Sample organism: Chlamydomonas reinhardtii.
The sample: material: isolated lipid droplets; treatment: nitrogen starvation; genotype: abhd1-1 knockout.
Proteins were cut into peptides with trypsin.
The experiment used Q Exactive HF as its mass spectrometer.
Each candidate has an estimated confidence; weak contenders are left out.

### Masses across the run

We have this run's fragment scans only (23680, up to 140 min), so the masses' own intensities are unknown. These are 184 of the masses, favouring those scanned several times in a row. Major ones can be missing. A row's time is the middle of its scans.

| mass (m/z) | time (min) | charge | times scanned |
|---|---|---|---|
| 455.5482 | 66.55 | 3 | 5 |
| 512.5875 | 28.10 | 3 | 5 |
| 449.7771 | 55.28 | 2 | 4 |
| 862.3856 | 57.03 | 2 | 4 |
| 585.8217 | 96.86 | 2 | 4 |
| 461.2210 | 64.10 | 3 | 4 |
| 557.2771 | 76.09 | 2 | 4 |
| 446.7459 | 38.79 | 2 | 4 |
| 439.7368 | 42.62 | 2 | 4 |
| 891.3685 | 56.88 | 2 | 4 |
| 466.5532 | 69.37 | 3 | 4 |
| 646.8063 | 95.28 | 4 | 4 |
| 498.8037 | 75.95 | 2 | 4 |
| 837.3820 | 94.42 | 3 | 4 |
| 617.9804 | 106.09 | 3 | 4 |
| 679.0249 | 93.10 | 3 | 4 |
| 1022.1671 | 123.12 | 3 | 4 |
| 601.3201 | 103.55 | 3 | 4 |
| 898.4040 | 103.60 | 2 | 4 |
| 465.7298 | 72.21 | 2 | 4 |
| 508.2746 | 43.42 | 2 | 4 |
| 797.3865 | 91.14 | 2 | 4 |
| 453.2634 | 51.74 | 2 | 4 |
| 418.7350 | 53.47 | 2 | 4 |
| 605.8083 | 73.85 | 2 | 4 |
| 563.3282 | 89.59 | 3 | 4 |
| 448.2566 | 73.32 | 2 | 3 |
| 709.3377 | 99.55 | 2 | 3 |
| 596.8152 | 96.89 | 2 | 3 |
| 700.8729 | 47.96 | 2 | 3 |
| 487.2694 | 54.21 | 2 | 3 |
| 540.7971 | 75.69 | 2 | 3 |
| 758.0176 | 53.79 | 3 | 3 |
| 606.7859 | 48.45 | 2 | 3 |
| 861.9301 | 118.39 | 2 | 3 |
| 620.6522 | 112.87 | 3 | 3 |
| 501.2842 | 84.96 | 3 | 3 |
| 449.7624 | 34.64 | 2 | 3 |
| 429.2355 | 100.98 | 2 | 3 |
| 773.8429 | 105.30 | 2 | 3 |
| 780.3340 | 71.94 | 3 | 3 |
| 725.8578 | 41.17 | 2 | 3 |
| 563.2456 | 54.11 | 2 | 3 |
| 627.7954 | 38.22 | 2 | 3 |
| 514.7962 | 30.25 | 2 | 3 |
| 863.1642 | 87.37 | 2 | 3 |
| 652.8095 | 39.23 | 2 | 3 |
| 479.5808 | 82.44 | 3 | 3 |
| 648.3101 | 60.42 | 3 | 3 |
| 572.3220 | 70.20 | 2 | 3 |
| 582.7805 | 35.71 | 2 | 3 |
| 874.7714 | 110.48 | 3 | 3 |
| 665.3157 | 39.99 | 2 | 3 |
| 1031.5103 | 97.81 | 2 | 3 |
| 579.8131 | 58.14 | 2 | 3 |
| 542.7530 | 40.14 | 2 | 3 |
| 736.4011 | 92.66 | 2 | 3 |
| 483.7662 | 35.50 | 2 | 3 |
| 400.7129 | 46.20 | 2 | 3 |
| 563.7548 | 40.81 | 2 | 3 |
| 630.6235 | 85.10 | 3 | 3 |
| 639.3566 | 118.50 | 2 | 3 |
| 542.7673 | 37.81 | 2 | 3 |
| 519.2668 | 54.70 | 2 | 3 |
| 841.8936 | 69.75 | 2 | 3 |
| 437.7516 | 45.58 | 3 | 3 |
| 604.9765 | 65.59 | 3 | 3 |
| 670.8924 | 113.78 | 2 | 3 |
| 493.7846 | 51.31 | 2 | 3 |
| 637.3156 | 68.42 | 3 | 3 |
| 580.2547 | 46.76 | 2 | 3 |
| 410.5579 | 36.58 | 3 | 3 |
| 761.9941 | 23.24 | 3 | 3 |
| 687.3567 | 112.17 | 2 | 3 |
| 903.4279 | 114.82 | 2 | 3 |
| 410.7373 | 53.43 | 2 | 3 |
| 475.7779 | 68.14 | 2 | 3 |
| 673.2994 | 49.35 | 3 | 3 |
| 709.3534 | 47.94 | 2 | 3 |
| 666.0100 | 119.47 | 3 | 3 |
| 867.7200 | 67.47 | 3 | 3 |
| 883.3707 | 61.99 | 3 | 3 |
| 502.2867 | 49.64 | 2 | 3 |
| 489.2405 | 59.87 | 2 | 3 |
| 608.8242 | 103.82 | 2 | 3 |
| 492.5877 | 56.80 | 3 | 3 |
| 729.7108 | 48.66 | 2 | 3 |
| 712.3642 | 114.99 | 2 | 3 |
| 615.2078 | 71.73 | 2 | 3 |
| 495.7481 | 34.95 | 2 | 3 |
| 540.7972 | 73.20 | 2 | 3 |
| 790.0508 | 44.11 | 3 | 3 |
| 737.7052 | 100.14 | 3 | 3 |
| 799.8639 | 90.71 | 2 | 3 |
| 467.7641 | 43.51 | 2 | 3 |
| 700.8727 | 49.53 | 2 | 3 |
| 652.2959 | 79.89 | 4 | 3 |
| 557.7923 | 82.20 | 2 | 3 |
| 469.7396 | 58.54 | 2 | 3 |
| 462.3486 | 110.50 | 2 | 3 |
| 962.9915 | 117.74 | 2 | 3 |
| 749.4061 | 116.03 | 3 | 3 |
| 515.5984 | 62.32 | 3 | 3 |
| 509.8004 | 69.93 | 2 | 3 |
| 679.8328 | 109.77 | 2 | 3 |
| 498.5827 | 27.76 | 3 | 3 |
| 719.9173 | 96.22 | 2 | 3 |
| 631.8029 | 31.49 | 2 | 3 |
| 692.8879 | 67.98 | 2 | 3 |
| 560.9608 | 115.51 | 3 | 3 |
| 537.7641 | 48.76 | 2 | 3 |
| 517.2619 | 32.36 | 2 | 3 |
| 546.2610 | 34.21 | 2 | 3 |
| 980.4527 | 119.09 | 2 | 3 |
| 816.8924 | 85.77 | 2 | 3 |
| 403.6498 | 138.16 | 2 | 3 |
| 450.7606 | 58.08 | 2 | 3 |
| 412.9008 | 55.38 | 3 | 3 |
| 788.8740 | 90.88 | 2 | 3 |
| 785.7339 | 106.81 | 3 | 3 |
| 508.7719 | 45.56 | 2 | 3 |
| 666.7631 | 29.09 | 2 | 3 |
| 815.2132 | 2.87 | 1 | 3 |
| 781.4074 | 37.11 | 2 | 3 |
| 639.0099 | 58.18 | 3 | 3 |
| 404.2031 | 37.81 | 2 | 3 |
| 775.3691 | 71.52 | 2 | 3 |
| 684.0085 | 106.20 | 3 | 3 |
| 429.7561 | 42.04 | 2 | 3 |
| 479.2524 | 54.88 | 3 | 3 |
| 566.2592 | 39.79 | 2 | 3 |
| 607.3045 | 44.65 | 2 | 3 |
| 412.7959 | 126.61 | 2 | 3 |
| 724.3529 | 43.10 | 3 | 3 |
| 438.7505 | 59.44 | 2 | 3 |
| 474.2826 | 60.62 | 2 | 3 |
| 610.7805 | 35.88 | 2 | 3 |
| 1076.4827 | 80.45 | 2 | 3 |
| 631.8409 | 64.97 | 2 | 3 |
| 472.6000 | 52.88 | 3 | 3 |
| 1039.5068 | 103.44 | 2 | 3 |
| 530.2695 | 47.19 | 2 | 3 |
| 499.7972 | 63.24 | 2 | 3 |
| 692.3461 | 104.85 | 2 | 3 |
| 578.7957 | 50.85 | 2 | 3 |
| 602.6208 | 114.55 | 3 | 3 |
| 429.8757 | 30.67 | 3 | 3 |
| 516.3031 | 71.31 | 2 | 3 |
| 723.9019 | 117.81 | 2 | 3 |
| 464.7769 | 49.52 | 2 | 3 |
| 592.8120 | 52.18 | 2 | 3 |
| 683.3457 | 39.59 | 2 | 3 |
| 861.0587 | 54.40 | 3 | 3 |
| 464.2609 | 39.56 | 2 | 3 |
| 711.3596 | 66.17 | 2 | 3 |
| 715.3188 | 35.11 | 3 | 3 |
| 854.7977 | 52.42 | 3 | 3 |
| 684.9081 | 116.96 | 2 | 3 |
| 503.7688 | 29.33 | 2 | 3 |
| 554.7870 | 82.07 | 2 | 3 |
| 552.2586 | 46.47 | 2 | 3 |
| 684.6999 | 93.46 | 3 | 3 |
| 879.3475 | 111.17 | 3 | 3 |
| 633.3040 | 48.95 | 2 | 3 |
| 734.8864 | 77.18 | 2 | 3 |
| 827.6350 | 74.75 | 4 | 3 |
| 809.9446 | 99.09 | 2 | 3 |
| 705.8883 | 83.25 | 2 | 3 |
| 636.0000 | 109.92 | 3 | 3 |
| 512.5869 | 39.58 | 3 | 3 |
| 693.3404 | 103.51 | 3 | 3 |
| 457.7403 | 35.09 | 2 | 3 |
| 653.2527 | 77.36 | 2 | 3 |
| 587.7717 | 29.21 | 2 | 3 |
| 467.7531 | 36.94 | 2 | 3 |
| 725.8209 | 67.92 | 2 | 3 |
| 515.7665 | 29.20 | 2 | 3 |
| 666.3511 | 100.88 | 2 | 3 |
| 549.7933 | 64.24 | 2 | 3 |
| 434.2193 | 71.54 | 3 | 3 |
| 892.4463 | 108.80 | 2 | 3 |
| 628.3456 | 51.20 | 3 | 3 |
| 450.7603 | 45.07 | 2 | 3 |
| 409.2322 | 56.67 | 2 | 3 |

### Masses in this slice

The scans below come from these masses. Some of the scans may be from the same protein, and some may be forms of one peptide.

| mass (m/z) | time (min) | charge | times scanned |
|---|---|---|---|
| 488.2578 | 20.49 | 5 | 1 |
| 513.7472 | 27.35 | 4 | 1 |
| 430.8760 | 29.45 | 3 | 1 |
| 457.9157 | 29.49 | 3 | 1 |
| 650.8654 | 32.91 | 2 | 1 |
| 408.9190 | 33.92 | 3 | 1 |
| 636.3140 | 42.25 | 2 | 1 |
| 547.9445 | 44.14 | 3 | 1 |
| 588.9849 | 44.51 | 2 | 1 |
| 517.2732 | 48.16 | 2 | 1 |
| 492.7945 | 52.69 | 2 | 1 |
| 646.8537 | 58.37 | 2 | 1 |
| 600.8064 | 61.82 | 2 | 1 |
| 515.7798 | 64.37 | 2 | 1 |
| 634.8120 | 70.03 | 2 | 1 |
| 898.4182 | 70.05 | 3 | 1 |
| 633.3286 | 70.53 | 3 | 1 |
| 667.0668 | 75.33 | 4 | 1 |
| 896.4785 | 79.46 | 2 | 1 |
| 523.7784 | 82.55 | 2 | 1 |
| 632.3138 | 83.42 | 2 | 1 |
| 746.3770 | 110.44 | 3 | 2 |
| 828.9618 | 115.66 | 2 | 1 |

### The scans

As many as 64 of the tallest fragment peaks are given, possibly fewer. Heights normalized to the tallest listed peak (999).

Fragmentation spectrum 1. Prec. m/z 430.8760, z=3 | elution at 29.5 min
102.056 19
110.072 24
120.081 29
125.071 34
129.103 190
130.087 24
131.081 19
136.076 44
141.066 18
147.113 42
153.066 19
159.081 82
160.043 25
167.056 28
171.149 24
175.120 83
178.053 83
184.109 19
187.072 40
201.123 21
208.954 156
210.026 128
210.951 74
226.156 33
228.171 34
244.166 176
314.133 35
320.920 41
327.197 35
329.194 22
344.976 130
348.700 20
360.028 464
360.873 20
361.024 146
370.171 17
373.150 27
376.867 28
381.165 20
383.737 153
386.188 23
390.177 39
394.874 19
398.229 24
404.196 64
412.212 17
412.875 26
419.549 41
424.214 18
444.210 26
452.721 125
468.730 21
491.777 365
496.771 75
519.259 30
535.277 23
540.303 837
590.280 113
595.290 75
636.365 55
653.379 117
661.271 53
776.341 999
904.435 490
Suggested sequence: TGEVKGEWC(+57.02)PK
Probability correct: 0.99
Protein: Uncharacterized protein (CHLRE_02g093650v5, A8I9I9)
Interpreted peaks:
102.056 19 E immonium
110.072 24 unassigned
120.081 29 unassigned
125.071 34 unassigned
129.103 190 y1-H2O+
130.087 24 y1-NH3+
131.081 19 a2+
136.076 44 unassigned
141.066 18 b2-H2O+
147.113 42 y1+
153.066 19 unassigned
159.081 82 unassigned
160.043 25 unassigned
167.056 28 unassigned
171.149 24 unassigned
175.120 83 unassigned
178.053 83 unassigned
184.109 19 unassigned
187.072 40 unassigned
201.123 21 unassigned
208.954 156 unassigned
210.026 128 unassigned
210.951 74 unassigned
226.156 33 y2-H2O+
228.171 34 unassigned
244.166 176 y2+
314.133 35 unassigned
320.920 41 unassigned
327.197 35 unassigned
329.194 22 unassigned
344.976 130 unassigned
348.700 20 unassigned
360.028 464 unassigned
360.873 20 unassigned
361.024 146 unassigned
370.171 17 unassigned
373.150 27 internal GEW
376.867 28 unassigned
381.165 20 unassigned
383.737 153 unassigned
386.188 23 y3-H2O+
390.177 39 unassigned
394.874 19 unassigned
398.229 24 unassigned
404.196 64 y3+
412.212 17 unassigned
412.875 26 unassigned
419.549 41 unassigned
424.214 18 unassigned
444.210 26 unassigned
452.721 125 y7++
468.730 21 unassigned
491.777 365 unassigned
496.771 75 unassigned
519.259 30 unassigned
535.277 23 unassigned
540.303 837 unassigned
590.280 113 y4+
595.290 75 y10++
636.365 55 unassigned
653.379 117 unassigned
661.271 53 unassigned
776.341 999 y6+
904.435 490 y7+

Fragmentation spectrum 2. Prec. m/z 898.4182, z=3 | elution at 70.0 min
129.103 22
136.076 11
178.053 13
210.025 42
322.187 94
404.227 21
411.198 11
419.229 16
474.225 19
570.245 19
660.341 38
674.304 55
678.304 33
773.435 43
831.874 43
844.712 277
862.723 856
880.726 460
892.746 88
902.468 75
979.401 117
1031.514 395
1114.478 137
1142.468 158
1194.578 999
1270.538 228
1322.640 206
Suggested sequence: SRTEAESW(+31.99)YQTKYEELQQTAGR
Probability correct: 0.85
Protein: Keratin, type II cytoskeletal 5 (KRT5, P13647, Homo sapiens) (or a close relative), a common contaminant
Interpreted peaks:
129.103 22 unassigned
136.076 11 Y immonium
178.053 13 unassigned
210.025 42 unassigned
322.187 94 unassigned
404.227 21 y4+
411.198 11 unassigned
419.229 16 unassigned
474.225 19 b4+
570.245 19 unassigned
660.341 38 y6+
674.304 55 b6+
678.304 33 unassigned
773.435 43 y7+
831.874 43 b13++
844.712 277 unassigned
862.723 856 unassigned
880.726 460 unassigned
892.746 88 parent-NH3+++
902.468 75 y8+
979.401 117 b8+
1031.514 395 y9+
1114.478 137 a9+
1142.468 158 b9+
1194.578 999 y10+
1270.538 228 b10+
1322.640 206 unassigned

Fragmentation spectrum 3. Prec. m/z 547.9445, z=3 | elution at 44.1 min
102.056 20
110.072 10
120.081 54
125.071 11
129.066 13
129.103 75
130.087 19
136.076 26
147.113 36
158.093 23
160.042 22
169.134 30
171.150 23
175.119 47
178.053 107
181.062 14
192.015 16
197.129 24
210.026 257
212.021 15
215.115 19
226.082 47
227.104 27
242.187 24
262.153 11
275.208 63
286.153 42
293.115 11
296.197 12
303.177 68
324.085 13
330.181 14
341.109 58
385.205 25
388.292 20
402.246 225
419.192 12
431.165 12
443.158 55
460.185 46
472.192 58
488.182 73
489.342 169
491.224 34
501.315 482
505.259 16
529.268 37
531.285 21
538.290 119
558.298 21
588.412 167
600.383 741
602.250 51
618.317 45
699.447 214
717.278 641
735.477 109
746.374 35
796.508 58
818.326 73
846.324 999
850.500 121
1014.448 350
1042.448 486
Suggested sequence: NDRDTDEPVVVVAGR
Probability correct: 0.99
Protein: peptidylprolyl isomerase (CHLRE_02g092250v5, A0A2K3E1B6)
Interpreted peaks:
102.056 20 E immonium
110.072 10 unassigned
120.081 54 unassigned
125.071 11 unassigned
129.066 13 internal AG
129.103 75 unassigned
130.087 19 unassigned
136.076 26 unassigned
147.113 36 unassigned
158.093 23 y1-NH3+
160.042 22 unassigned
169.134 30 internal PV-CO
171.150 23 unassigned
175.119 47 y1+
178.053 107 unassigned
181.062 14 unassigned
192.015 16 unassigned
197.129 24 internal PV
210.026 257 unassigned
212.021 15 unassigned
215.115 19 y2-NH3+
226.082 47 unassigned
227.104 27 internal EP
242.187 24 unassigned
262.153 11 unassigned
275.208 63 unassigned
286.153 42 y3-NH3+
293.115 11 b5-NH3++
296.197 12 internal PVV
303.177 68 y3+
324.085 13 unassigned
330.181 14 unassigned
341.109 58 unassigned
385.205 25 unassigned
388.292 20 unassigned
402.246 225 y4+
419.192 12 unassigned
431.165 12 unassigned
443.158 55 unassigned
460.185 46 unassigned
472.192 58 b8++
488.182 73 unassigned
489.342 169 unassigned
491.224 34 unassigned
501.315 482 y5+
505.259 16 unassigned
529.268 37 unassigned
531.285 21 unassigned
538.290 119 unassigned
558.298 21 unassigned
588.412 167 unassigned
600.383 741 y6+
602.250 51 b5+
618.317 45 unassigned
699.447 214 y7+
717.278 641 b6+
735.477 109 unassigned
746.374 35 unassigned
796.508 58 y8+
818.326 73 a7+
846.324 999 b7+
850.500 121 unassigned
1014.448 350 a9+
1042.448 486 b9+

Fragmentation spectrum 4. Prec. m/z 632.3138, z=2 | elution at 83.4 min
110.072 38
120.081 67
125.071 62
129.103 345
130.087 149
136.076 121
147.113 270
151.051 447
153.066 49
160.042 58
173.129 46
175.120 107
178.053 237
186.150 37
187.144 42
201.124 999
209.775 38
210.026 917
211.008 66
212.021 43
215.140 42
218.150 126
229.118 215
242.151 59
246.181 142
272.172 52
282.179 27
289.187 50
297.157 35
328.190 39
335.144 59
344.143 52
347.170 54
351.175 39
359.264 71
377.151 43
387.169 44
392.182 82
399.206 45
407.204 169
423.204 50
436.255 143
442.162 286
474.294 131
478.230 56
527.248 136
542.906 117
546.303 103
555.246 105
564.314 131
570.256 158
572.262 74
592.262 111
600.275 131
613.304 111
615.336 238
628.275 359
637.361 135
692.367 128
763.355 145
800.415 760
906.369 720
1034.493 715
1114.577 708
Suggested sequence: DIDDLQQFAAK
Probability correct: 0.99
Protein: Pyruvate kinase (CHLRE_05g234700v5, A0A2K3DST4)
Interpreted peaks:
110.072 38 unassigned
120.081 67 F immonium
125.071 62 unassigned
129.103 345 y1-H2O+
130.087 149 y1-NH3+
136.076 121 unassigned
147.113 270 y1+
151.051 447 unassigned
153.066 49 unassigned
160.042 58 unassigned
173.129 46 unassigned
175.120 107 unassigned
178.053 237 unassigned
186.150 37 unassigned
187.144 42 unassigned
201.124 999 a2+
209.775 38 unassigned
210.026 917 unassigned
211.008 66 unassigned
212.021 43 unassigned
215.140 42 unassigned
218.150 126 y2+
229.118 215 b2+
242.151 59 unassigned
246.181 142 unassigned
272.172 52 unassigned
282.179 27 unassigned
289.187 50 y3+
297.157 35 unassigned
328.190 39 unassigned
335.144 59 unassigned
344.143 52 b3+
347.170 54 internal QFA
351.175 39 unassigned
359.264 71 unassigned
377.151 43 unassigned
387.169 44 unassigned
392.182 82 unassigned
399.206 45 unassigned
407.204 169 unassigned
423.204 50 unassigned
436.255 143 y4+
442.162 286 unassigned
474.294 131 unassigned
478.230 56 unassigned
527.248 136 unassigned
542.906 117 unassigned
546.303 103 unassigned
555.246 105 unassigned
564.314 131 y5+
570.256 158 unassigned
572.262 74 unassigned
592.262 111 unassigned
600.275 131 unassigned
613.304 111 unassigned
615.336 238 unassigned
628.275 359 unassigned
637.361 135 unassigned
692.367 128 y6+
763.355 145 unassigned
800.415 760 unassigned
906.369 720 unassigned
1034.493 715 unassigned
1114.577 708 unassigned

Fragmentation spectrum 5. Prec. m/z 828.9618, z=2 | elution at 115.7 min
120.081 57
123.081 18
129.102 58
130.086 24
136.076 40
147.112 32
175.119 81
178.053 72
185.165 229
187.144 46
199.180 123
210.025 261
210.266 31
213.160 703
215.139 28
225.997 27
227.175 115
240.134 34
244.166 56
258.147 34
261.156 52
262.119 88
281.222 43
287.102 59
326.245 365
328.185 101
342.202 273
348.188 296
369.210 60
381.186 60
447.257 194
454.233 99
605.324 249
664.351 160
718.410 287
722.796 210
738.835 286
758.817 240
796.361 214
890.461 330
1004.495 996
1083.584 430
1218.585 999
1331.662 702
Suggested sequence: VLLLDVNGDISAVSNK
Probability correct: 0.99
Protein: Uncharacterized protein (CHLRE_02g093650v5, A8I9I9)
Interpreted peaks:
120.081 57 unassigned
123.081 18 unassigned
129.102 58 y1-H2O+
130.086 24 y1-NH3+
136.076 40 unassigned
147.112 32 y1+
175.119 81 unassigned
178.053 72 unassigned
185.165 229 a2+
187.144 46 unassigned
199.180 123 internal LL-CO
210.025 261 unassigned
210.266 31 unassigned
213.160 703 b2+
215.139 28 unassigned
225.997 27 unassigned
227.175 115 internal LL
240.134 34 internal SAV-H2O
244.166 56 unassigned
258.147 34 internal SAV
261.156 52 y2+
262.119 88 unassigned
281.222 43 unassigned
287.102 59 unassigned
326.245 365 b3+
328.185 101 internal LDV
342.202 273 internal LLD
348.188 296 y3+
369.210 60 unassigned
381.186 60 unassigned
447.257 194 y4+
454.233 99 unassigned
605.324 249 y6+
664.351 160 unassigned
718.410 287 y7+
722.796 210 unassigned
738.835 286 unassigned
758.817 240 unassigned
796.361 214 unassigned
890.461 330 y9+
1004.495 996 y10+
1083.584 430 unassigned
1218.585 999 y12+
1331.662 702 y13+

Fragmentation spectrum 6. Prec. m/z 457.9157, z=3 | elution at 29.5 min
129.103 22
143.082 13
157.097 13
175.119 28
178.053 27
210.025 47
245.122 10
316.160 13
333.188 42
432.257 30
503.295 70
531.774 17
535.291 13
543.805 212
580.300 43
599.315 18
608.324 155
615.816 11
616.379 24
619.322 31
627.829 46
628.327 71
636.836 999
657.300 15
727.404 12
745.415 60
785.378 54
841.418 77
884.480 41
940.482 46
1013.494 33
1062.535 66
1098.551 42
Suggested sequence: VGEGQRELAVASR
Probability correct: 0.99
Protein: t-SNARE coiled-coil homology domain-containing protein (CHLRE_01g010700v5, A0A2K3E5E3)
Interpreted peaks:
129.103 22 a2+
143.082 13 unassigned
157.097 13 b2+
175.119 28 y1+
178.053 27 unassigned
210.025 47 unassigned
245.122 10 y2-NH3+
316.160 13 y3-NH3+
333.188 42 y3+
432.257 30 y4+
503.295 70 y5+
531.774 17 unassigned
535.291 13 y10-NH3++
543.805 212 y10++
580.300 43 unassigned
599.315 18 b12++
608.324 155 y11++
615.816 11 unassigned
616.379 24 y6+
619.322 31 unassigned
627.829 46 y12-H2O++
628.327 71 y12-NH3++
636.836 999 y12++
657.300 15 unassigned
727.404 12 y7-H2O+
745.415 60 y7+
785.378 54 unassigned
841.418 77 unassigned
884.480 41 unassigned
940.482 46 b9+
1013.494 33 unassigned
1062.535 66 unassigned
1098.551 42 unassigned

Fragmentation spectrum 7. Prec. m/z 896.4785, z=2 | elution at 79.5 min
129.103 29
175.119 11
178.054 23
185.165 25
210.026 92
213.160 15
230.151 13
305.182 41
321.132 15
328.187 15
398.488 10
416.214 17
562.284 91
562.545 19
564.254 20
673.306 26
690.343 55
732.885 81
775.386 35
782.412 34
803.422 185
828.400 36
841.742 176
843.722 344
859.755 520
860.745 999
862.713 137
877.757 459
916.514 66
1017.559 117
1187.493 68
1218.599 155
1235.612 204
Suggested sequence: VLDTKW(+31.99)TLLQEQGTK
Probability correct: 0.90
Protein: Keratin, type II cytoskeletal 5 (KRT5, P13647, Homo sapiens) (or a close relative), a common contaminant
Interpreted peaks:
129.103 29 y1-H2O+
175.119 11 unassigned
178.054 23 unassigned
185.165 25 a2+
210.026 92 unassigned
213.160 15 b2+
230.151 13 y2-H2O+
305.182 41 y3+
321.132 15 unassigned
328.187 15 b3+
398.488 10 unassigned
416.214 17 y4-NH3+
562.284 91 y5+
562.545 19 unassigned
564.254 20 unassigned
673.306 26 unassigned
690.343 55 y6+
732.885 81 y12++
775.386 35 unassigned
782.412 34 unassigned
803.422 185 y7+
828.400 36 unassigned
841.742 176 unassigned
843.722 344 unassigned
859.755 520 unassigned
860.745 999 unassigned
862.713 137 unassigned
877.757 459 unassigned
916.514 66 y8+
1017.559 117 y9+
1187.493 68 unassigned
1218.599 155 y10-NH3+
1235.612 204 unassigned

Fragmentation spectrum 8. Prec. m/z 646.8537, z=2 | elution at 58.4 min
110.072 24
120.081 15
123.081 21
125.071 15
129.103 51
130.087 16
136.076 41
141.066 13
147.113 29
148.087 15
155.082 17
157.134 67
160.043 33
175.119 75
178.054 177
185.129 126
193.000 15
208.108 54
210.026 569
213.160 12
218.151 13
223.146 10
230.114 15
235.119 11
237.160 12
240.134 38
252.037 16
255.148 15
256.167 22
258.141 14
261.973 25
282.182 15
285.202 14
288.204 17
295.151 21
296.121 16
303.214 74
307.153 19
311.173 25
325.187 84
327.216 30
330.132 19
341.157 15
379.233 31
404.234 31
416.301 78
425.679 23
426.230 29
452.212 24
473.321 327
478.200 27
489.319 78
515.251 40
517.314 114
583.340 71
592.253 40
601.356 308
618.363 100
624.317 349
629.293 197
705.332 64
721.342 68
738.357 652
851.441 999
Suggested sequence: LAASVLNC(+47.98)GLRK
Probability correct: 0.90
Protein: Ribosomal protein L19 (CHLRE_02g075700v5, A8IA18)
Interpreted peaks:
110.072 24 unassigned
120.081 15 unassigned
123.081 21 unassigned
125.071 15 unassigned
129.103 51 y1-H2O+
130.087 16 y1-NH3+
136.076 41 unassigned
141.066 13 unassigned
147.113 29 y1+
148.087 15 unassigned
155.082 17 unassigned
157.134 67 a2+
160.043 33 unassigned
175.119 75 unassigned
178.054 177 unassigned
185.129 126 b2+
193.000 15 unassigned
208.108 54 unassigned
210.026 569 unassigned
213.160 12 internal VL
218.151 13 unassigned
223.146 10 unassigned
230.114 15 internal AAS
235.119 11 unassigned
237.160 12 unassigned
240.134 38 unassigned
252.037 16 unassigned
255.148 15 unassigned
256.167 22 b3+
258.141 14 unassigned
261.973 25 unassigned
282.182 15 unassigned
285.202 14 y2-H2O+
288.204 17 unassigned
295.151 21 unassigned
296.121 16 unassigned
303.214 74 y2+
307.153 19 unassigned
311.173 25 unassigned
325.187 84 b4-H2O+
327.216 30 internal GLR
330.132 19 unassigned
341.157 15 unassigned
379.233 31 unassigned
404.234 31 unassigned
416.301 78 y3+
425.679 23 unassigned
426.230 29 y7++
452.212 24 unassigned
473.321 327 y4+
478.200 27 internal VLNC(+47.98)
489.319 78 unassigned
515.251 40 unassigned
517.314 114 unassigned
583.340 71 unassigned
592.253 40 unassigned
601.356 308 unassigned
618.363 100 unassigned
624.317 349 y5+
629.293 197 unassigned
705.332 64 unassigned
721.342 68 y6-NH3+
738.357 652 y6+
851.441 999 y7+

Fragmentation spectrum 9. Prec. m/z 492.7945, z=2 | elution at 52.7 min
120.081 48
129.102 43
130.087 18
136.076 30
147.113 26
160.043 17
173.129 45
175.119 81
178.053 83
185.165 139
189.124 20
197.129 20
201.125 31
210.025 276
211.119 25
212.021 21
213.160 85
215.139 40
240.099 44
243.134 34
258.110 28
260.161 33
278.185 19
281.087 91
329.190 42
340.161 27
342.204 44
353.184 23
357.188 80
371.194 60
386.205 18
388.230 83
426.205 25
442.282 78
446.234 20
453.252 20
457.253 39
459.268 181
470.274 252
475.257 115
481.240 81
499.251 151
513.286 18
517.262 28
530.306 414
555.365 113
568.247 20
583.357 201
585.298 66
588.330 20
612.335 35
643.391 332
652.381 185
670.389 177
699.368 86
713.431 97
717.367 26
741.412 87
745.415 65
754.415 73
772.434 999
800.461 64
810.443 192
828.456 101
Suggested sequence: LVELAAAAAR
Probability correct: 0.99
Protein: Pyruvate kinase (CHLRE_05g234700v5, A0A2K3DST4)
Interpreted peaks:
120.081 48 unassigned
129.102 43 unassigned
130.087 18 unassigned
136.076 30 unassigned
147.113 26 unassigned
160.043 17 unassigned
173.129 45 unassigned
175.119 81 y1+
178.053 83 unassigned
185.165 139 a2+
189.124 20 unassigned
197.129 20 unassigned
201.125 31 unassigned
210.025 276 unassigned
211.119 25 unassigned
212.021 21 unassigned
213.160 85 b2+
215.139 40 internal EL-CO
240.099 44 unassigned
243.134 34 internal EL
258.110 28 unassigned
260.161 33 unassigned
278.185 19 unassigned
281.087 91 unassigned
329.190 42 unassigned
340.161 27 unassigned
342.204 44 b3+
353.184 23 unassigned
357.188 80 unassigned
371.194 60 unassigned
386.205 18 unassigned
388.230 83 y4+
426.205 25 unassigned
442.282 78 unassigned
446.234 20 unassigned
453.252 20 unassigned
457.253 39 unassigned
459.268 181 y5+
470.274 252 unassigned
475.257 115 unassigned
481.240 81 unassigned
499.251 151 unassigned
513.286 18 unassigned
517.262 28 unassigned
530.306 414 y6+
555.365 113 unassigned
568.247 20 unassigned
583.357 201 unassigned
585.298 66 unassigned
588.330 20 unassigned
612.335 35 unassigned
643.391 332 y7+
652.381 185 unassigned
670.389 177 unassigned
699.368 86 unassigned
713.431 97 unassigned
717.367 26 unassigned
741.412 87 unassigned
745.415 65 unassigned
754.415 73 unassigned
772.434 999 y8+
800.461 64 unassigned
810.443 192 unassigned
828.456 101 unassigned

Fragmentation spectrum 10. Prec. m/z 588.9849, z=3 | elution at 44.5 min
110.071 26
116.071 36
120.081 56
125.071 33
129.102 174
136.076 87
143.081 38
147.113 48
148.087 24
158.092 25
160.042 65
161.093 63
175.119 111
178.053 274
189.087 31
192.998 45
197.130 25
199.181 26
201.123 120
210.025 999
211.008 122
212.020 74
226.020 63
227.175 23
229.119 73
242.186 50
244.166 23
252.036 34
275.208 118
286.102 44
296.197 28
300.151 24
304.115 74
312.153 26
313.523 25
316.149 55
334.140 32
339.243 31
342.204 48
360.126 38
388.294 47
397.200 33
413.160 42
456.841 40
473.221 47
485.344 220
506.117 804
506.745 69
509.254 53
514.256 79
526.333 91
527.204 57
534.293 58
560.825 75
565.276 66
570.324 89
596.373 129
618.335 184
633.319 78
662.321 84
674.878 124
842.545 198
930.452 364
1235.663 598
Suggested sequence: TSDLIDYDTKQPIKK
Probability correct: 0.99
Protein: Pyruvate kinase (CHLRE_05g234700v5, A0A2K3DST4)
Interpreted peaks:
110.071 26 unassigned
116.071 36 unassigned
120.081 56 unassigned
125.071 33 unassigned
129.102 174 y1-H2O+
136.076 87 Y immonium
143.081 38 unassigned
147.113 48 y1+
148.087 24 unassigned
158.092 25 unassigned
160.042 65 unassigned
161.093 63 a2+
175.119 111 unassigned
178.053 274 unassigned
189.087 31 b2+
192.998 45 unassigned
197.130 25 unassigned
199.181 26 unassigned
201.123 120 unassigned
210.025 999 unassigned
211.008 122 unassigned
212.020 74 unassigned
226.020 63 unassigned
227.175 23 unassigned
229.119 73 unassigned
242.186 50 unassigned
244.166 23 unassigned
252.036 34 unassigned
275.208 118 y2+
286.102 44 b3-H2O+
296.197 28 unassigned
300.151 24 unassigned
304.115 74 b3+
312.153 26 unassigned
313.523 25 unassigned
316.149 55 internal SDL
334.140 32 unassigned
339.243 31 unassigned
342.204 48 internal DLI
360.126 38 unassigned
388.294 47 y3+
397.200 33 unassigned
413.160 42 unassigned
456.841 40 unassigned
473.221 47 unassigned
485.344 220 y4+
506.117 804 unassigned
506.745 69 unassigned
509.254 53 unassigned
514.256 79 unassigned
526.333 91 unassigned
527.204 57 unassigned
534.293 58 unassigned
560.825 75 y9++
565.276 66 unassigned
570.324 89 unassigned
596.373 129 y5-NH3+
618.335 184 y10++
633.319 78 unassigned
662.321 84 unassigned
674.878 124 y11++
842.545 198 y7+
930.452 364 unassigned
1235.663 598 y10+

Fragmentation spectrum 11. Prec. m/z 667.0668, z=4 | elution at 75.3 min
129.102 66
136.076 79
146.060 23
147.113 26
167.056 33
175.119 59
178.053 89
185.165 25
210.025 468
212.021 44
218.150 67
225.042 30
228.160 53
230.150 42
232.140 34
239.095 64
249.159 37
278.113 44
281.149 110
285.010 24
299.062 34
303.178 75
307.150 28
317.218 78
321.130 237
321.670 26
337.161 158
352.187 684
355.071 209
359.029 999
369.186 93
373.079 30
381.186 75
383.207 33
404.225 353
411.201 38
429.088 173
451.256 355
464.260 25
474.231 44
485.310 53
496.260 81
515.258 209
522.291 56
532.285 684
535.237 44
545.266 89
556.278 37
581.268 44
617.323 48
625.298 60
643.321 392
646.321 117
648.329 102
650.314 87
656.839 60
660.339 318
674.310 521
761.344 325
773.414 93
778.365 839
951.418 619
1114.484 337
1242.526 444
Relative to scan 2, the neutral mass is about 27.99 Da lighter. Shared peaks include that scan's b4+, b6+, y4+ and y6+. Moved by the same mass: that scan's b8+ to 951.42, b9+ to 1114.48, b10+ to 1242.53.
Suggested sequence: SRTEAESW(+3.99)YQTKYEELQQTAGR
Probability correct: 0.90
Protein: Keratin, type II cytoskeletal 5 (KRT5, P13647, Homo sapiens) (or a close relative), a common contaminant
Interpreted peaks:
129.102 66 unassigned
136.076 79 Y immonium
146.060 23 unassigned
147.113 26 unassigned
167.056 33 unassigned
175.119 59 y1+
178.053 89 unassigned
185.165 25 unassigned
210.025 468 unassigned
212.021 44 unassigned
218.150 67 unassigned
225.042 30 unassigned
228.160 53 unassigned
230.150 42 internal TK
232.140 34 y2+
239.095 64 unassigned
249.159 37 unassigned
278.113 44 internal SW(+3.99)
281.149 110 unassigned
285.010 24 unassigned
299.062 34 unassigned
303.178 75 y3+
307.150 28 unassigned
317.218 78 unassigned
321.130 237 unassigned
321.670 26 y6-H2O++
337.161 158 unassigned
352.187 684 unassigned
355.071 209 unassigned
359.029 999 unassigned
369.186 93 unassigned
373.079 30 unassigned
381.186 75 unassigned
383.207 33 unassigned
404.225 353 y4+
411.201 38 unassigned
429.088 173 unassigned
451.256 355 unassigned
464.260 25 unassigned
474.231 44 b4+
485.310 53 unassigned
496.260 81 unassigned
515.258 209 y5-NH3+
522.291 56 unassigned
532.285 684 y5+
535.237 44 internal YEEL
545.266 89 b5+
556.278 37 unassigned
581.268 44 unassigned
617.323 48 unassigned
625.298 60 unassigned
643.321 392 y6-NH3+
646.321 117 unassigned
648.329 102 unassigned
650.314 87 unassigned
656.839 60 unassigned
660.339 318 y6+
674.310 521 b6+
761.344 325 b7+
773.414 93 unassigned
778.365 839 unassigned
951.418 619 b8+
1114.484 337 b9+
1242.526 444 b10+

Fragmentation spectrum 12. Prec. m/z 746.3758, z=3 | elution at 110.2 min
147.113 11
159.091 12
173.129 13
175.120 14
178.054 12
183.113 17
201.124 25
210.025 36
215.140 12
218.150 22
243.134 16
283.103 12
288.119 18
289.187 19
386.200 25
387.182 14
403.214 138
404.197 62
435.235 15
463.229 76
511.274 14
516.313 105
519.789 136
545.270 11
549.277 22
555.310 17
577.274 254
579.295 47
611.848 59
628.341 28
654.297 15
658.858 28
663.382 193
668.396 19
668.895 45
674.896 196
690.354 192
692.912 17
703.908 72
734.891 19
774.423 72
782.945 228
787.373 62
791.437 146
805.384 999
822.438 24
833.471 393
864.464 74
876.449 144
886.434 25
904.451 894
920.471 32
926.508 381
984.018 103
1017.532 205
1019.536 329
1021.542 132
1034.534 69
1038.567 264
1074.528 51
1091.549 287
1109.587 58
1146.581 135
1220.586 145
Suggested sequence: unassigned

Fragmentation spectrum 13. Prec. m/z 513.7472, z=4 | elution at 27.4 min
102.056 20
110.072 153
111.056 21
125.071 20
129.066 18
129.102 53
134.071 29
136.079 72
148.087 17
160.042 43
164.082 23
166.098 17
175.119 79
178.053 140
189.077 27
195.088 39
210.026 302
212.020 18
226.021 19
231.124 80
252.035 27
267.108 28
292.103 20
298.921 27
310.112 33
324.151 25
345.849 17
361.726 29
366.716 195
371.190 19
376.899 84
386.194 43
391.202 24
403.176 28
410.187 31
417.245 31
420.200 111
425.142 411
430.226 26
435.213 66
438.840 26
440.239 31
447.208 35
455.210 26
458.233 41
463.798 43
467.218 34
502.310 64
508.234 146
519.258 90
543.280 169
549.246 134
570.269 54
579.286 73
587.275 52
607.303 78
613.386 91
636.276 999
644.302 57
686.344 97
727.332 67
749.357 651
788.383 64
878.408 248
Suggested sequence: HGDDLRNTKHEISEMNR
Probability correct: 0.99
Protein: Keratin, type II cytoskeletal 5 (KRT5, P13647, Homo sapiens) (or a close relative), a common contaminant
Interpreted peaks:
102.056 20 E immonium
110.072 153 H immonium
111.056 21 unassigned
125.071 20 unassigned
129.066 18 unassigned
129.102 53 unassigned
134.071 29 unassigned
136.079 72 unassigned
148.087 17 unassigned
160.042 43 unassigned
164.082 23 unassigned
166.098 17 unassigned
175.119 79 y1+
178.053 140 unassigned
189.077 27 unassigned
195.088 39 b2+
210.026 302 unassigned
212.020 18 unassigned
226.021 19 unassigned
231.124 80 unassigned
252.035 27 unassigned
267.108 28 internal HE
292.103 20 b3-H2O+
298.921 27 unassigned
310.112 33 b3+
324.151 25 unassigned
345.849 17 unassigned
361.726 29 unassigned
366.716 195 unassigned
371.190 19 unassigned
376.899 84 unassigned
386.194 43 unassigned
391.202 24 unassigned
403.176 28 y3-NH3+
410.187 31 unassigned
417.245 31 unassigned
420.200 111 y3+
425.142 411 b4+
430.226 26 unassigned
435.213 66 b11+++
438.840 26 unassigned
440.239 31 unassigned
447.208 35 unassigned
455.210 26 b8++
458.233 41 unassigned
463.798 43 unassigned
467.218 34 unassigned
502.310 64 unassigned
508.234 146 y8++
519.258 90 b9++
543.280 169 y13+++
549.246 134 y4+
570.269 54 unassigned
579.286 73 b10-NH3++
587.275 52 unassigned
607.303 78 unassigned
613.386 91 unassigned
636.276 999 y5+
644.302 57 unassigned
686.344 97 unassigned
727.332 67 unassigned
749.357 651 y6+
788.383 64 unassigned
878.408 248 y7+

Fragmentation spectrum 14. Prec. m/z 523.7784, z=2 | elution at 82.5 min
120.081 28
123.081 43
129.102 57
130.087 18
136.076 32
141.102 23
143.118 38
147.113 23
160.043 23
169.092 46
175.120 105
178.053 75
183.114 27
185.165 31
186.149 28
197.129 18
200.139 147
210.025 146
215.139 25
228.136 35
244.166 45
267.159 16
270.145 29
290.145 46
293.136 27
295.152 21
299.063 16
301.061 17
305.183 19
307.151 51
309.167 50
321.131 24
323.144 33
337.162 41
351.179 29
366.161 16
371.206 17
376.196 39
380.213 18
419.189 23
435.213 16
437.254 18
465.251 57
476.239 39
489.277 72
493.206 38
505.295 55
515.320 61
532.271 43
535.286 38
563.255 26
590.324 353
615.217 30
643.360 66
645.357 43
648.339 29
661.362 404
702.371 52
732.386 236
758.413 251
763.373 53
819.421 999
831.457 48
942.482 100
Suggested sequence: NLSSLLEDR
Probability correct: 0.99
Protein: ATP synthase subunit b, chloroplastic (atpF, Q8HTL5)
Interpreted peaks:
120.081 28 unassigned
123.081 43 unassigned
129.102 57 unassigned
130.087 18 unassigned
136.076 32 unassigned
141.102 23 unassigned
143.118 38 unassigned
147.113 23 unassigned
160.043 23 unassigned
169.092 46 unassigned
175.120 105 y1+
178.053 75 unassigned
183.114 27 unassigned
185.165 31 unassigned
186.149 28 unassigned
197.129 18 unassigned
200.139 147 a2+
210.025 146 unassigned
215.139 25 unassigned
228.136 35 b2+
244.166 45 unassigned
267.159 16 unassigned
270.145 29 unassigned
290.145 46 y2+
293.136 27 unassigned
295.152 21 unassigned
299.063 16 unassigned
301.061 17 unassigned
305.183 19 unassigned
307.151 51 unassigned
309.167 50 unassigned
321.131 24 unassigned
323.144 33 unassigned
337.162 41 unassigned
351.179 29 unassigned
366.161 16 unassigned
371.206 17 unassigned
376.196 39 unassigned
380.213 18 unassigned
419.189 23 y3+
435.213 16 unassigned
437.254 18 unassigned
465.251 57 unassigned
476.239 39 unassigned
489.277 72 unassigned
493.206 38 unassigned
505.295 55 unassigned
515.320 61 unassigned
532.271 43 y4+
535.286 38 unassigned
563.255 26 unassigned
590.324 353 unassigned
615.217 30 unassigned
643.360 66 unassigned
645.357 43 y5+
648.339 29 unassigned
661.362 404 unassigned
702.371 52 unassigned
732.386 236 y6+
758.413 251 unassigned
763.373 53 unassigned
819.421 999 y7+
831.457 48 unassigned
942.482 100 unassigned

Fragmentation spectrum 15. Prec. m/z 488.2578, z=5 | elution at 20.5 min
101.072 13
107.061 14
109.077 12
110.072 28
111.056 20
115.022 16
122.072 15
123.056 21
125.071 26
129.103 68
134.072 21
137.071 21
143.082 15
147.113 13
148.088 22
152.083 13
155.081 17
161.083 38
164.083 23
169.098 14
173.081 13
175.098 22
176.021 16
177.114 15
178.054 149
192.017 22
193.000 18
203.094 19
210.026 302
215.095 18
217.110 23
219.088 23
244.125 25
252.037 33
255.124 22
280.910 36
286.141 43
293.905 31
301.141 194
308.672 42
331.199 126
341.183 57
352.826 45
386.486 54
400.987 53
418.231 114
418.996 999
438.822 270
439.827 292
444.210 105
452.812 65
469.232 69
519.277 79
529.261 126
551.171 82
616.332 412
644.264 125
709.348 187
Suggested sequence: DKEAPEKPAATKQEAVQPTSPSK
Probability correct: 0.90
Protein: Pyruvate kinase (CHLRE_05g234700v5, A0A2K3DST4)
Interpreted peaks:
101.072 13 Q immonium
107.061 14 unassigned
109.077 12 unassigned
110.072 28 unassigned
111.056 20 unassigned
115.022 16 unassigned
122.072 15 unassigned
123.056 21 unassigned
125.071 26 unassigned
129.103 68 y1-H2O+
134.072 21 unassigned
137.071 21 unassigned
143.082 15 unassigned
147.113 13 y1+
148.088 22 unassigned
152.083 13 unassigned
155.081 17 unassigned
161.083 38 unassigned
164.083 23 unassigned
169.098 14 unassigned
173.081 13 unassigned
175.098 22 unassigned
176.021 16 unassigned
177.114 15 unassigned
178.054 149 unassigned
192.017 22 unassigned
193.000 18 unassigned
203.094 19 unassigned
210.026 302 unassigned
215.095 18 unassigned
217.110 23 unassigned
219.088 23 unassigned
244.125 25 unassigned
252.037 33 unassigned
255.124 22 unassigned
280.910 36 unassigned
286.141 43 unassigned
293.905 31 unassigned
301.141 194 unassigned
308.672 42 y6++
331.199 126 y3+
341.183 57 unassigned
352.826 45 unassigned
386.486 54 unassigned
400.987 53 unassigned
418.231 114 y4+
418.996 999 unassigned
438.822 270 unassigned
439.827 292 unassigned
444.210 105 b4+
452.812 65 unassigned
469.232 69 unassigned
519.277 79 y5+
529.261 126 unassigned
551.171 82 unassigned
616.332 412 y6+
644.264 125 unassigned
709.348 187 unassigned

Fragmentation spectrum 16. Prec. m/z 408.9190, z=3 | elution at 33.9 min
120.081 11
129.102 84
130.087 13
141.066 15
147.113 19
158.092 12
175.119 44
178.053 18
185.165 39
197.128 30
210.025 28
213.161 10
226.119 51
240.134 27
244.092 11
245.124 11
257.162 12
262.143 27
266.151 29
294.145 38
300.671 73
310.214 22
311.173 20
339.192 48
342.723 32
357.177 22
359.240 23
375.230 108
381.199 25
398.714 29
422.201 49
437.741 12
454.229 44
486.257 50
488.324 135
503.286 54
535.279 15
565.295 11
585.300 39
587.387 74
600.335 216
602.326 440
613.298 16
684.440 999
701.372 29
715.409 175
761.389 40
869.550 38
Suggested sequence: ANVAGKPVIISR
Probability correct: 0.99
Protein: Pyruvate kinase (CHLRE_05g234700v5, A0A2K3DST4)
Interpreted peaks:
120.081 11 unassigned
129.102 84 unassigned
130.087 13 unassigned
141.066 15 unassigned
147.113 19 unassigned
158.092 12 a2+
175.119 44 y1+
178.053 18 unassigned
185.165 39 internal VI-CO
197.128 30 internal PV
210.025 28 unassigned
213.161 10 internal VI
226.119 51 unassigned
240.134 27 unassigned
244.092 11 unassigned
245.124 11 y2-NH3+
257.162 12 a3+
262.143 27 unassigned
266.151 29 unassigned
294.145 38 unassigned
300.671 73 unassigned
310.214 22 internal PVI
311.173 20 b7-NH3++
339.192 48 unassigned
342.723 32 y6++
357.177 22 unassigned
359.240 23 unassigned
375.230 108 y3+
381.199 25 unassigned
398.714 29 unassigned
422.201 49 unassigned
437.741 12 unassigned
454.229 44 unassigned
486.257 50 unassigned
488.324 135 y4+
503.286 54 unassigned
535.279 15 unassigned
565.295 11 unassigned
585.300 39 unassigned
587.387 74 y5+
600.335 216 unassigned
602.326 440 unassigned
613.298 16 unassigned
684.440 999 y6+
701.372 29 unassigned
715.409 175 unassigned
761.389 40 unassigned
869.550 38 y8+

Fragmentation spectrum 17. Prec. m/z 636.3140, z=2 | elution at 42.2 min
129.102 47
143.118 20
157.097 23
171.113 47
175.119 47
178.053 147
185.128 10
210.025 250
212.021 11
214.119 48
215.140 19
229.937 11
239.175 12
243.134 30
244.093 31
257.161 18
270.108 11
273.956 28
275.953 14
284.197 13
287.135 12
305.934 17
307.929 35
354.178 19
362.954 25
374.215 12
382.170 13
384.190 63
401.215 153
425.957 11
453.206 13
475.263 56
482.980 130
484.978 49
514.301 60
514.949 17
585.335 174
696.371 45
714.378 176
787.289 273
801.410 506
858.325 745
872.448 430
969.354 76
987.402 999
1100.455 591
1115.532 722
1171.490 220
Suggested sequence: GVGADASEALPER
Probability correct: 0.99
Protein: Pyruvate kinase (CHLRE_05g234700v5, A0A2K3DST4)
Interpreted peaks:
129.102 47 a2+
143.118 20 unassigned
157.097 23 b2+
171.113 47 unassigned
175.119 47 y1+
178.053 147 unassigned
185.128 10 unassigned
210.025 250 unassigned
212.021 11 unassigned
214.119 48 b3+
215.140 19 unassigned
229.937 11 unassigned
239.175 12 unassigned
243.134 30 unassigned
244.093 31 internal GAD
257.161 18 unassigned
270.108 11 unassigned
273.956 28 unassigned
275.953 14 unassigned
284.197 13 unassigned
287.135 12 y2-NH3+
305.934 17 unassigned
307.929 35 unassigned
354.178 19 unassigned
362.954 25 unassigned
374.215 12 unassigned
382.170 13 b5-H2O+
384.190 63 y3-NH3+
401.215 153 y3+
425.957 11 unassigned
453.206 13 b6-H2O+
475.263 56 unassigned
482.980 130 unassigned
484.978 49 unassigned
514.301 60 y4+
514.949 17 unassigned
585.335 174 y5+
696.371 45 y6-H2O+
714.378 176 y6+
787.289 273 unassigned
801.410 506 y7+
858.325 745 unassigned
872.448 430 y8+
969.354 76 unassigned
987.402 999 unassigned
1100.455 591 unassigned
1115.532 722 y11+
1171.490 220 unassigned

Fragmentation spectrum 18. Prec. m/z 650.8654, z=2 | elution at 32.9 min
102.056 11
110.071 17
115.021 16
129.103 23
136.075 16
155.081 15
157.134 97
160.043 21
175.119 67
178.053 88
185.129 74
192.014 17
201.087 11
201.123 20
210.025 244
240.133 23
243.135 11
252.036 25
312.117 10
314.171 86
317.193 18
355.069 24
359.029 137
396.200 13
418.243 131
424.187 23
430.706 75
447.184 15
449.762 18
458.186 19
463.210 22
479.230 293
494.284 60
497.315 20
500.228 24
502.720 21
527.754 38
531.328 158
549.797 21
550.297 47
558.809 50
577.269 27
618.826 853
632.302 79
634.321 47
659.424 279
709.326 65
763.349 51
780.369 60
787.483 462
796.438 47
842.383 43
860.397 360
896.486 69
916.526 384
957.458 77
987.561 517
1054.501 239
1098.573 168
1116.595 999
Suggested sequence: AIEAEQKLTAAR
Probability correct: 0.99
Protein: ATP synthase subunit b, chloroplastic (atpF, Q8HTL5)
Interpreted peaks:
102.056 11 E immonium
110.071 17 unassigned
115.021 16 unassigned
129.103 23 unassigned
136.075 16 unassigned
155.081 15 unassigned
157.134 97 a2+
160.043 21 unassigned
175.119 67 y1+
178.053 88 unassigned
185.129 74 b2+
192.014 17 unassigned
201.087 11 internal EA
201.123 20 unassigned
210.025 244 unassigned
240.133 23 unassigned
243.135 11 internal IE
252.036 25 unassigned
312.117 10 unassigned
314.171 86 b3+
317.193 18 y3+
355.069 24 unassigned
359.029 137 unassigned
396.200 13 unassigned
418.243 131 y4+
424.187 23 unassigned
430.706 75 unassigned
447.184 15 unassigned
449.762 18 y8-H2O++
458.186 19 unassigned
463.210 22 unassigned
479.230 293 unassigned
494.284 60 y9++
497.315 20 unassigned
500.228 24 unassigned
502.720 21 unassigned
527.754 38 unassigned
531.328 158 y5+
549.797 21 y10-H2O++
550.297 47 y10-NH3++
558.809 50 y10++
577.269 27 unassigned
618.826 853 unassigned
632.302 79 unassigned
634.321 47 unassigned
659.424 279 y6+
709.326 65 unassigned
763.349 51 unassigned
780.369 60 unassigned
787.483 462 y7+
796.438 47 unassigned
842.383 43 unassigned
860.397 360 unassigned
896.486 69 unassigned
916.526 384 y8+
957.458 77 unassigned
987.561 517 y9+
1054.501 239 unassigned
1098.573 168 unassigned
1116.595 999 y10+

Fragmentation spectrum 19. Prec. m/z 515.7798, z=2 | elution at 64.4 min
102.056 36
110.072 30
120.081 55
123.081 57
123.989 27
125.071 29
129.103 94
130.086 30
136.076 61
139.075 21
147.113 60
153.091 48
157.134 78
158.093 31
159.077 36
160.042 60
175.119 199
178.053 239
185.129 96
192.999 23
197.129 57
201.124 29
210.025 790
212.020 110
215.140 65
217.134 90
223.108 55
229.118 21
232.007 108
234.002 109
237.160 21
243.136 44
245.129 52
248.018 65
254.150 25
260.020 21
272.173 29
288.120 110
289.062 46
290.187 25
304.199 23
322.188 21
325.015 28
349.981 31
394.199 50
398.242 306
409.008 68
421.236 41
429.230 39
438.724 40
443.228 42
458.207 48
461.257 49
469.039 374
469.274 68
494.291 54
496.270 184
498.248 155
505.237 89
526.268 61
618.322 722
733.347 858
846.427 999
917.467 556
Suggested sequence: LALDLNTDR
Probability correct: 0.99
Protein: Uncharacterized protein (CHLRE_09g390604v5, A0A2K3DDJ6)
Interpreted peaks:
102.056 36 unassigned
110.072 30 unassigned
120.081 55 unassigned
123.081 57 unassigned
123.989 27 unassigned
125.071 29 unassigned
129.103 94 unassigned
130.086 30 unassigned
136.076 61 unassigned
139.075 21 unassigned
147.113 60 unassigned
153.091 48 unassigned
157.134 78 a2+
158.093 31 y1-NH3+
159.077 36 unassigned
160.042 60 unassigned
175.119 199 y1+
178.053 239 unassigned
185.129 96 b2+
192.999 23 unassigned
197.129 57 unassigned
201.124 29 internal LD-CO
210.025 790 unassigned
212.020 110 unassigned
215.140 65 unassigned
217.134 90 unassigned
223.108 55 unassigned
229.118 21 internal LD
232.007 108 unassigned
234.002 109 unassigned
237.160 21 unassigned
243.136 44 unassigned
245.129 52 unassigned
248.018 65 unassigned
254.150 25 unassigned
260.020 21 unassigned
272.173 29 unassigned
288.120 110 unassigned
289.062 46 unassigned
290.187 25 unassigned
304.199 23 unassigned
322.188 21 unassigned
325.015 28 unassigned
349.981 31 unassigned
394.199 50 unassigned
398.242 306 unassigned
409.008 68 unassigned
421.236 41 unassigned
429.230 39 unassigned
438.724 40 unassigned
443.228 42 unassigned
458.207 48 unassigned
461.257 49 unassigned
469.039 374 unassigned
469.274 68 unassigned
494.291 54 unassigned
496.270 184 unassigned
498.248 155 unassigned
505.237 89 y4+
526.268 61 unassigned
618.322 722 y5+
733.347 858 y6+
846.427 999 y7+
917.467 556 y8+

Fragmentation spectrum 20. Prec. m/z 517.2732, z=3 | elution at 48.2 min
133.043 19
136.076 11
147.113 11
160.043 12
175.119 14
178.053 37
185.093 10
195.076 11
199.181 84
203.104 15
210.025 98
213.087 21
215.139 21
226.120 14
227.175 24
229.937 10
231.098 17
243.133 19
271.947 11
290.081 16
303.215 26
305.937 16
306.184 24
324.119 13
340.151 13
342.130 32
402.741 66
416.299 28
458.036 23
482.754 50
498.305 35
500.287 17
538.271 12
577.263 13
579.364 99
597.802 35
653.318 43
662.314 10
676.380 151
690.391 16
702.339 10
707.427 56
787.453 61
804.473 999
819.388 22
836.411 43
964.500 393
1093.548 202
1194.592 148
Suggested sequence: unassigned

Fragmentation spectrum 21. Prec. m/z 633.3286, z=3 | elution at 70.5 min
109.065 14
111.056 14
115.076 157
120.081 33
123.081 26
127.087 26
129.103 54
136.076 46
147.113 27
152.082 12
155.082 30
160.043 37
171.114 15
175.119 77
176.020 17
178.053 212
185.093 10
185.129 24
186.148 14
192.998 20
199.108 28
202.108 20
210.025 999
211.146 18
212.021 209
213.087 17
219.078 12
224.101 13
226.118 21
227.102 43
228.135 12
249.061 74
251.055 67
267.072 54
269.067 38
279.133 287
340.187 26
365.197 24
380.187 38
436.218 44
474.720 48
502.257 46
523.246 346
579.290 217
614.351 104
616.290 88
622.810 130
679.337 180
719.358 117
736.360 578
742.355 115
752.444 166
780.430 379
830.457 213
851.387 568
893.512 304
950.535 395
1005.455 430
Suggested sequence: GDGLRAPLLGPDGGVSSSSR
Probability correct: 0.90
Protein: t-SNARE coiled-coil homology domain-containing protein (CHLRE_01g010700v5, A0A2K3E5E3)
Interpreted peaks:
109.065 14 unassigned
111.056 14 unassigned
115.076 157 unassigned
120.081 33 unassigned
123.081 26 unassigned
127.087 26 internal GP-CO
129.103 54 unassigned
136.076 46 unassigned
147.113 27 unassigned
152.082 12 unassigned
155.082 30 internal GP
160.043 37 unassigned
171.114 15 internal GL
175.119 77 y1+
176.020 17 unassigned
178.053 212 unassigned
185.093 10 internal PD-CO
185.129 24 unassigned
186.148 14 unassigned
192.998 20 unassigned
199.108 28 unassigned
202.108 20 unassigned
210.025 999 unassigned
211.146 18 unassigned
212.021 209 unassigned
213.087 17 internal PD
219.078 12 unassigned
224.101 13 unassigned
226.118 21 unassigned
227.102 43 unassigned
228.135 12 unassigned
249.061 74 unassigned
251.055 67 unassigned
267.072 54 unassigned
269.067 38 unassigned
279.133 287 unassigned
340.187 26 unassigned
365.197 24 unassigned
380.187 38 unassigned
436.218 44 y4+
474.720 48 y10++
502.257 46 unassigned
523.246 346 y5+
579.290 217 unassigned
614.351 104 unassigned
616.290 88 unassigned
622.810 130 unassigned
679.337 180 y7+
719.358 117 unassigned
736.360 578 y8+
742.355 115 unassigned
752.444 166 a8+
780.430 379 b8+
830.457 213 unassigned
851.387 568 y9+
893.512 304 b9+
950.535 395 b10+
1005.455 430 y11+

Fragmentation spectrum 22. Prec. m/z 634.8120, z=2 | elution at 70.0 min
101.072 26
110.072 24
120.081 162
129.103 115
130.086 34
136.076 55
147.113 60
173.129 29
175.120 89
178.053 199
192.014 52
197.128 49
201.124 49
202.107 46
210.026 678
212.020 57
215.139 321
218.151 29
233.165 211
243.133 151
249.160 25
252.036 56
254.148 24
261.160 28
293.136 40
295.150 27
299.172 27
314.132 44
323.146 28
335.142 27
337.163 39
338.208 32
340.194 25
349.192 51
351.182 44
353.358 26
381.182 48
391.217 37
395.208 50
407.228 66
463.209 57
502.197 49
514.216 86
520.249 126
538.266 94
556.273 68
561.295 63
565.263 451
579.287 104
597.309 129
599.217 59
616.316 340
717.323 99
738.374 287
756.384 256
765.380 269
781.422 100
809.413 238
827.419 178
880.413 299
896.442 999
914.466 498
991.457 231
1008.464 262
Suggested sequence: FLQDTVSEMAK
Probability correct: 0.99
Protein: Mitochondrial proton/calcium exchanger protein (CHLRE_15g639150v5, A0A2K3CWS2)
Interpreted peaks:
101.072 26 Q immonium
110.072 24 unassigned
120.081 162 F immonium
129.103 115 y1-H2O+
130.086 34 y1-NH3+
136.076 55 unassigned
147.113 60 y1+
173.129 29 unassigned
175.120 89 unassigned
178.053 199 unassigned
192.014 52 unassigned
197.128 49 unassigned
201.124 49 y2-NH3+
202.107 46 unassigned
210.026 678 unassigned
212.020 57 unassigned
215.139 321 unassigned
218.151 29 y2+
233.165 211 a2+
243.133 151 unassigned
249.160 25 unassigned
252.036 56 unassigned
254.148 24 unassigned
261.160 28 b2+
293.136 40 unassigned
295.150 27 unassigned
299.172 27 unassigned
314.132 44 unassigned
323.146 28 unassigned
335.142 27 unassigned
337.163 39 unassigned
338.208 32 unassigned
340.194 25 unassigned
349.192 51 y3+
351.182 44 unassigned
353.358 26 unassigned
381.182 48 unassigned
391.217 37 unassigned
395.208 50 unassigned
407.228 66 unassigned
463.209 57 unassigned
502.197 49 unassigned
514.216 86 unassigned
520.249 126 unassigned
538.266 94 unassigned
556.273 68 unassigned
561.295 63 unassigned
565.263 451 y5+
579.287 104 unassigned
597.309 129 unassigned
599.217 59 unassigned
616.316 340 unassigned
717.323 99 unassigned
738.374 287 unassigned
756.384 256 unassigned
765.380 269 y7+
781.422 100 unassigned
809.413 238 unassigned
827.419 178 unassigned
880.413 299 y8+
896.442 999 unassigned
914.466 498 unassigned
991.457 231 y9-NH3+
1008.464 262 y9+

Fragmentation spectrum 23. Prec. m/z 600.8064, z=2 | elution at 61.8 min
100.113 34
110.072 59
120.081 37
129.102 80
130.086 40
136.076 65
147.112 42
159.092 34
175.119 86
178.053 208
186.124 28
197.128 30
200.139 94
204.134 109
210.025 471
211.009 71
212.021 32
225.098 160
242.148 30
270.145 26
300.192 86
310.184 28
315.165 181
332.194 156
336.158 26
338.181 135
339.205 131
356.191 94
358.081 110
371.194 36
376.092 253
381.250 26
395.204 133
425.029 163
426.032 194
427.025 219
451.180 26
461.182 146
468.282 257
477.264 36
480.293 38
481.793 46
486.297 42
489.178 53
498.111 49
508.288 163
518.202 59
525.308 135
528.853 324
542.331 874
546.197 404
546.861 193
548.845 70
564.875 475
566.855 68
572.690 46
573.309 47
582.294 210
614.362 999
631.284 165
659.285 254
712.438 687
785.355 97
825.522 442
Suggested sequence: C(+47.98)SHLGLPIQGK
Probability correct: 0.90
Protein: Uncharacterized protein (CHLRE_02g093650v5, A8I9I9)
Interpreted peaks:
100.113 34 unassigned
110.072 59 H immonium
120.081 37 unassigned
129.102 80 y1-H2O+
130.086 40 y1-NH3+
136.076 65 unassigned
147.112 42 y1+
159.092 34 unassigned
175.119 86 unassigned
178.053 208 unassigned
186.124 28 y2-H2O+
197.128 30 unassigned
200.139 94 unassigned
204.134 109 y2+
210.025 471 unassigned
211.009 71 unassigned
212.021 32 unassigned
225.098 160 unassigned
242.148 30 unassigned
270.145 26 unassigned
300.192 86 unassigned
310.184 28 unassigned
315.165 181 y3-NH3+
332.194 156 y3+
336.158 26 unassigned
338.181 135 internal SHL
339.205 131 internal PIQ
356.191 94 unassigned
358.081 110 b3-H2O+
371.194 36 unassigned
376.092 253 b3+
381.250 26 internal LGLP
395.204 133 internal SHLG
425.029 163 unassigned
426.032 194 unassigned
427.025 219 unassigned
451.180 26 unassigned
461.182 146 a4+
468.282 257 unassigned
477.264 36 unassigned
480.293 38 unassigned
481.793 46 y9++
486.297 42 unassigned
489.178 53 b4+
498.111 49 unassigned
508.288 163 unassigned
518.202 59 a5+
525.308 135 y10++
528.853 324 unassigned
542.331 874 y5+
546.197 404 b5+
546.861 193 unassigned
548.845 70 unassigned
564.875 475 unassigned
566.855 68 unassigned
572.690 46 unassigned
573.309 47 unassigned
582.294 210 unassigned
614.362 999 unassigned
631.284 165 a6+
659.285 254 b6+
712.438 687 y7+
785.355 97 unassigned
825.522 442 y8+

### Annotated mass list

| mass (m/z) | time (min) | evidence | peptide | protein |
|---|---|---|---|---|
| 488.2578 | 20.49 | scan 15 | DKEAPEKPAATKQEAVQPTSPSK | Pyruvate kinase (A0A2K3DST4) |
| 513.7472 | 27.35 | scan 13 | HGDDLRNTKHEISEMNR | KRT5 of Homo sapiens (or a close relative), a contaminant |
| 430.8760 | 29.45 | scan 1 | TGEVKGEWC(+57.02)PK | Uncharacterized protein (A8I9I9) |
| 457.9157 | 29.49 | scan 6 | VGEGQRELAVASR | t-SNARE coiled-coil homology domain-containing protein (A0A2K3E5E3) |
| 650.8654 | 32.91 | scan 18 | AIEAEQKLTAAR | atpF |
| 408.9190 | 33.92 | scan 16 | ANVAGKPVIISR | Pyruvate kinase (A0A2K3DST4) |
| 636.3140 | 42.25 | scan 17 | GVGADASEALPER | Pyruvate kinase (A0A2K3DST4) |
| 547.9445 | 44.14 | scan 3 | NDRDTDEPVVVVAGR | peptidylprolyl isomerase (A0A2K3E1B6) |
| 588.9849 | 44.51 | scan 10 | TSDLIDYDTKQPIKK | Pyruvate kinase (A0A2K3DST4) |
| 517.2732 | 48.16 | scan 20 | unassigned | - |
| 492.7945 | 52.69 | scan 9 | LVELAAAAAR | Pyruvate kinase (A0A2K3DST4) |
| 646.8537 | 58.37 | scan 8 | LAASVLNC(+47.98)GLRK | Ribosomal protein L19 (A8IA18) |
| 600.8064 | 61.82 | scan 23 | C(+47.98)SHLGLPIQGK | Uncharacterized protein (A8I9I9) |
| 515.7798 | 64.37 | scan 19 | LALDLNTDR | Uncharacterized protein (A0A2K3DDJ6) |
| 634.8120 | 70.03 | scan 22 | FLQDTVSEMAK | Mitochondrial proton/calcium exchanger protein (A0A2K3CWS2) |
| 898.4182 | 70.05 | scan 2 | SRTEAESW(+31.99)YQTKYEELQQTAGR | KRT5 of Homo sapiens (or a close relative), a contaminant |
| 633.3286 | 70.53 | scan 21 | GDGLRAPLLGPDGGVSSSSR | t-SNARE coiled-coil homology domain-containing protein (A0A2K3E5E3) |
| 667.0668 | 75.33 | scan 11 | SRTEAESW(+3.99)YQTKYEELQQTAGR | KRT5 of Homo sapiens (or a close relative), a contaminant |
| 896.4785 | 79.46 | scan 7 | VLDTKW(+31.99)TLLQEQGTK | KRT5 of Homo sapiens (or a close relative), a contaminant |
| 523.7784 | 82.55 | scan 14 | NLSSLLEDR | atpF |
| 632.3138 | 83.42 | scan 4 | DIDDLQQFAAK | Pyruvate kinase (A0A2K3DST4) |
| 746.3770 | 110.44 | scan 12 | unassigned | - |
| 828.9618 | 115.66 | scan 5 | VLLLDVNGDISAVSNK | Uncharacterized protein (A8I9I9) |

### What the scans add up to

- Scans 1, 5 and 23: 3 peptides of Uncharacterized protein (CHLRE_02g093650v5, A8I9I9). These scans cover residues 50-76 and 102-112 of its 145 residues.
- Scans 2, 7, 11 and 13: 3 peptides of Keratin, type II cytoskeletal 5 (KRT5, P13647, Homo sapiens), a common contaminant. These scans cover residues 195-209 and 353-391 of its 590 residues.
- Scans 4, 9, 10, 15, 16 and 17: 6 peptides of Pyruvate kinase (CHLRE_05g234700v5, A0A2K3DST4). These scans cover residues 45-67, 341-351, 1174-1183, 1743-1755, 1882-1896 and 2091-2102 of its 2306 residues.
- Scans 6 and 21: 2 peptides of t-SNARE coiled-coil homology domain-containing protein (CHLRE_01g010700v5, A0A2K3E5E3). These scans cover residues 159-178 and 273-285 of its 314 residues.
- Scans 14 and 18: 2 peptides of ATP synthase subunit b, chloroplastic (atpF, Q8HTL5). These scans cover residues 44-52 and 67-78 of its 175 residues.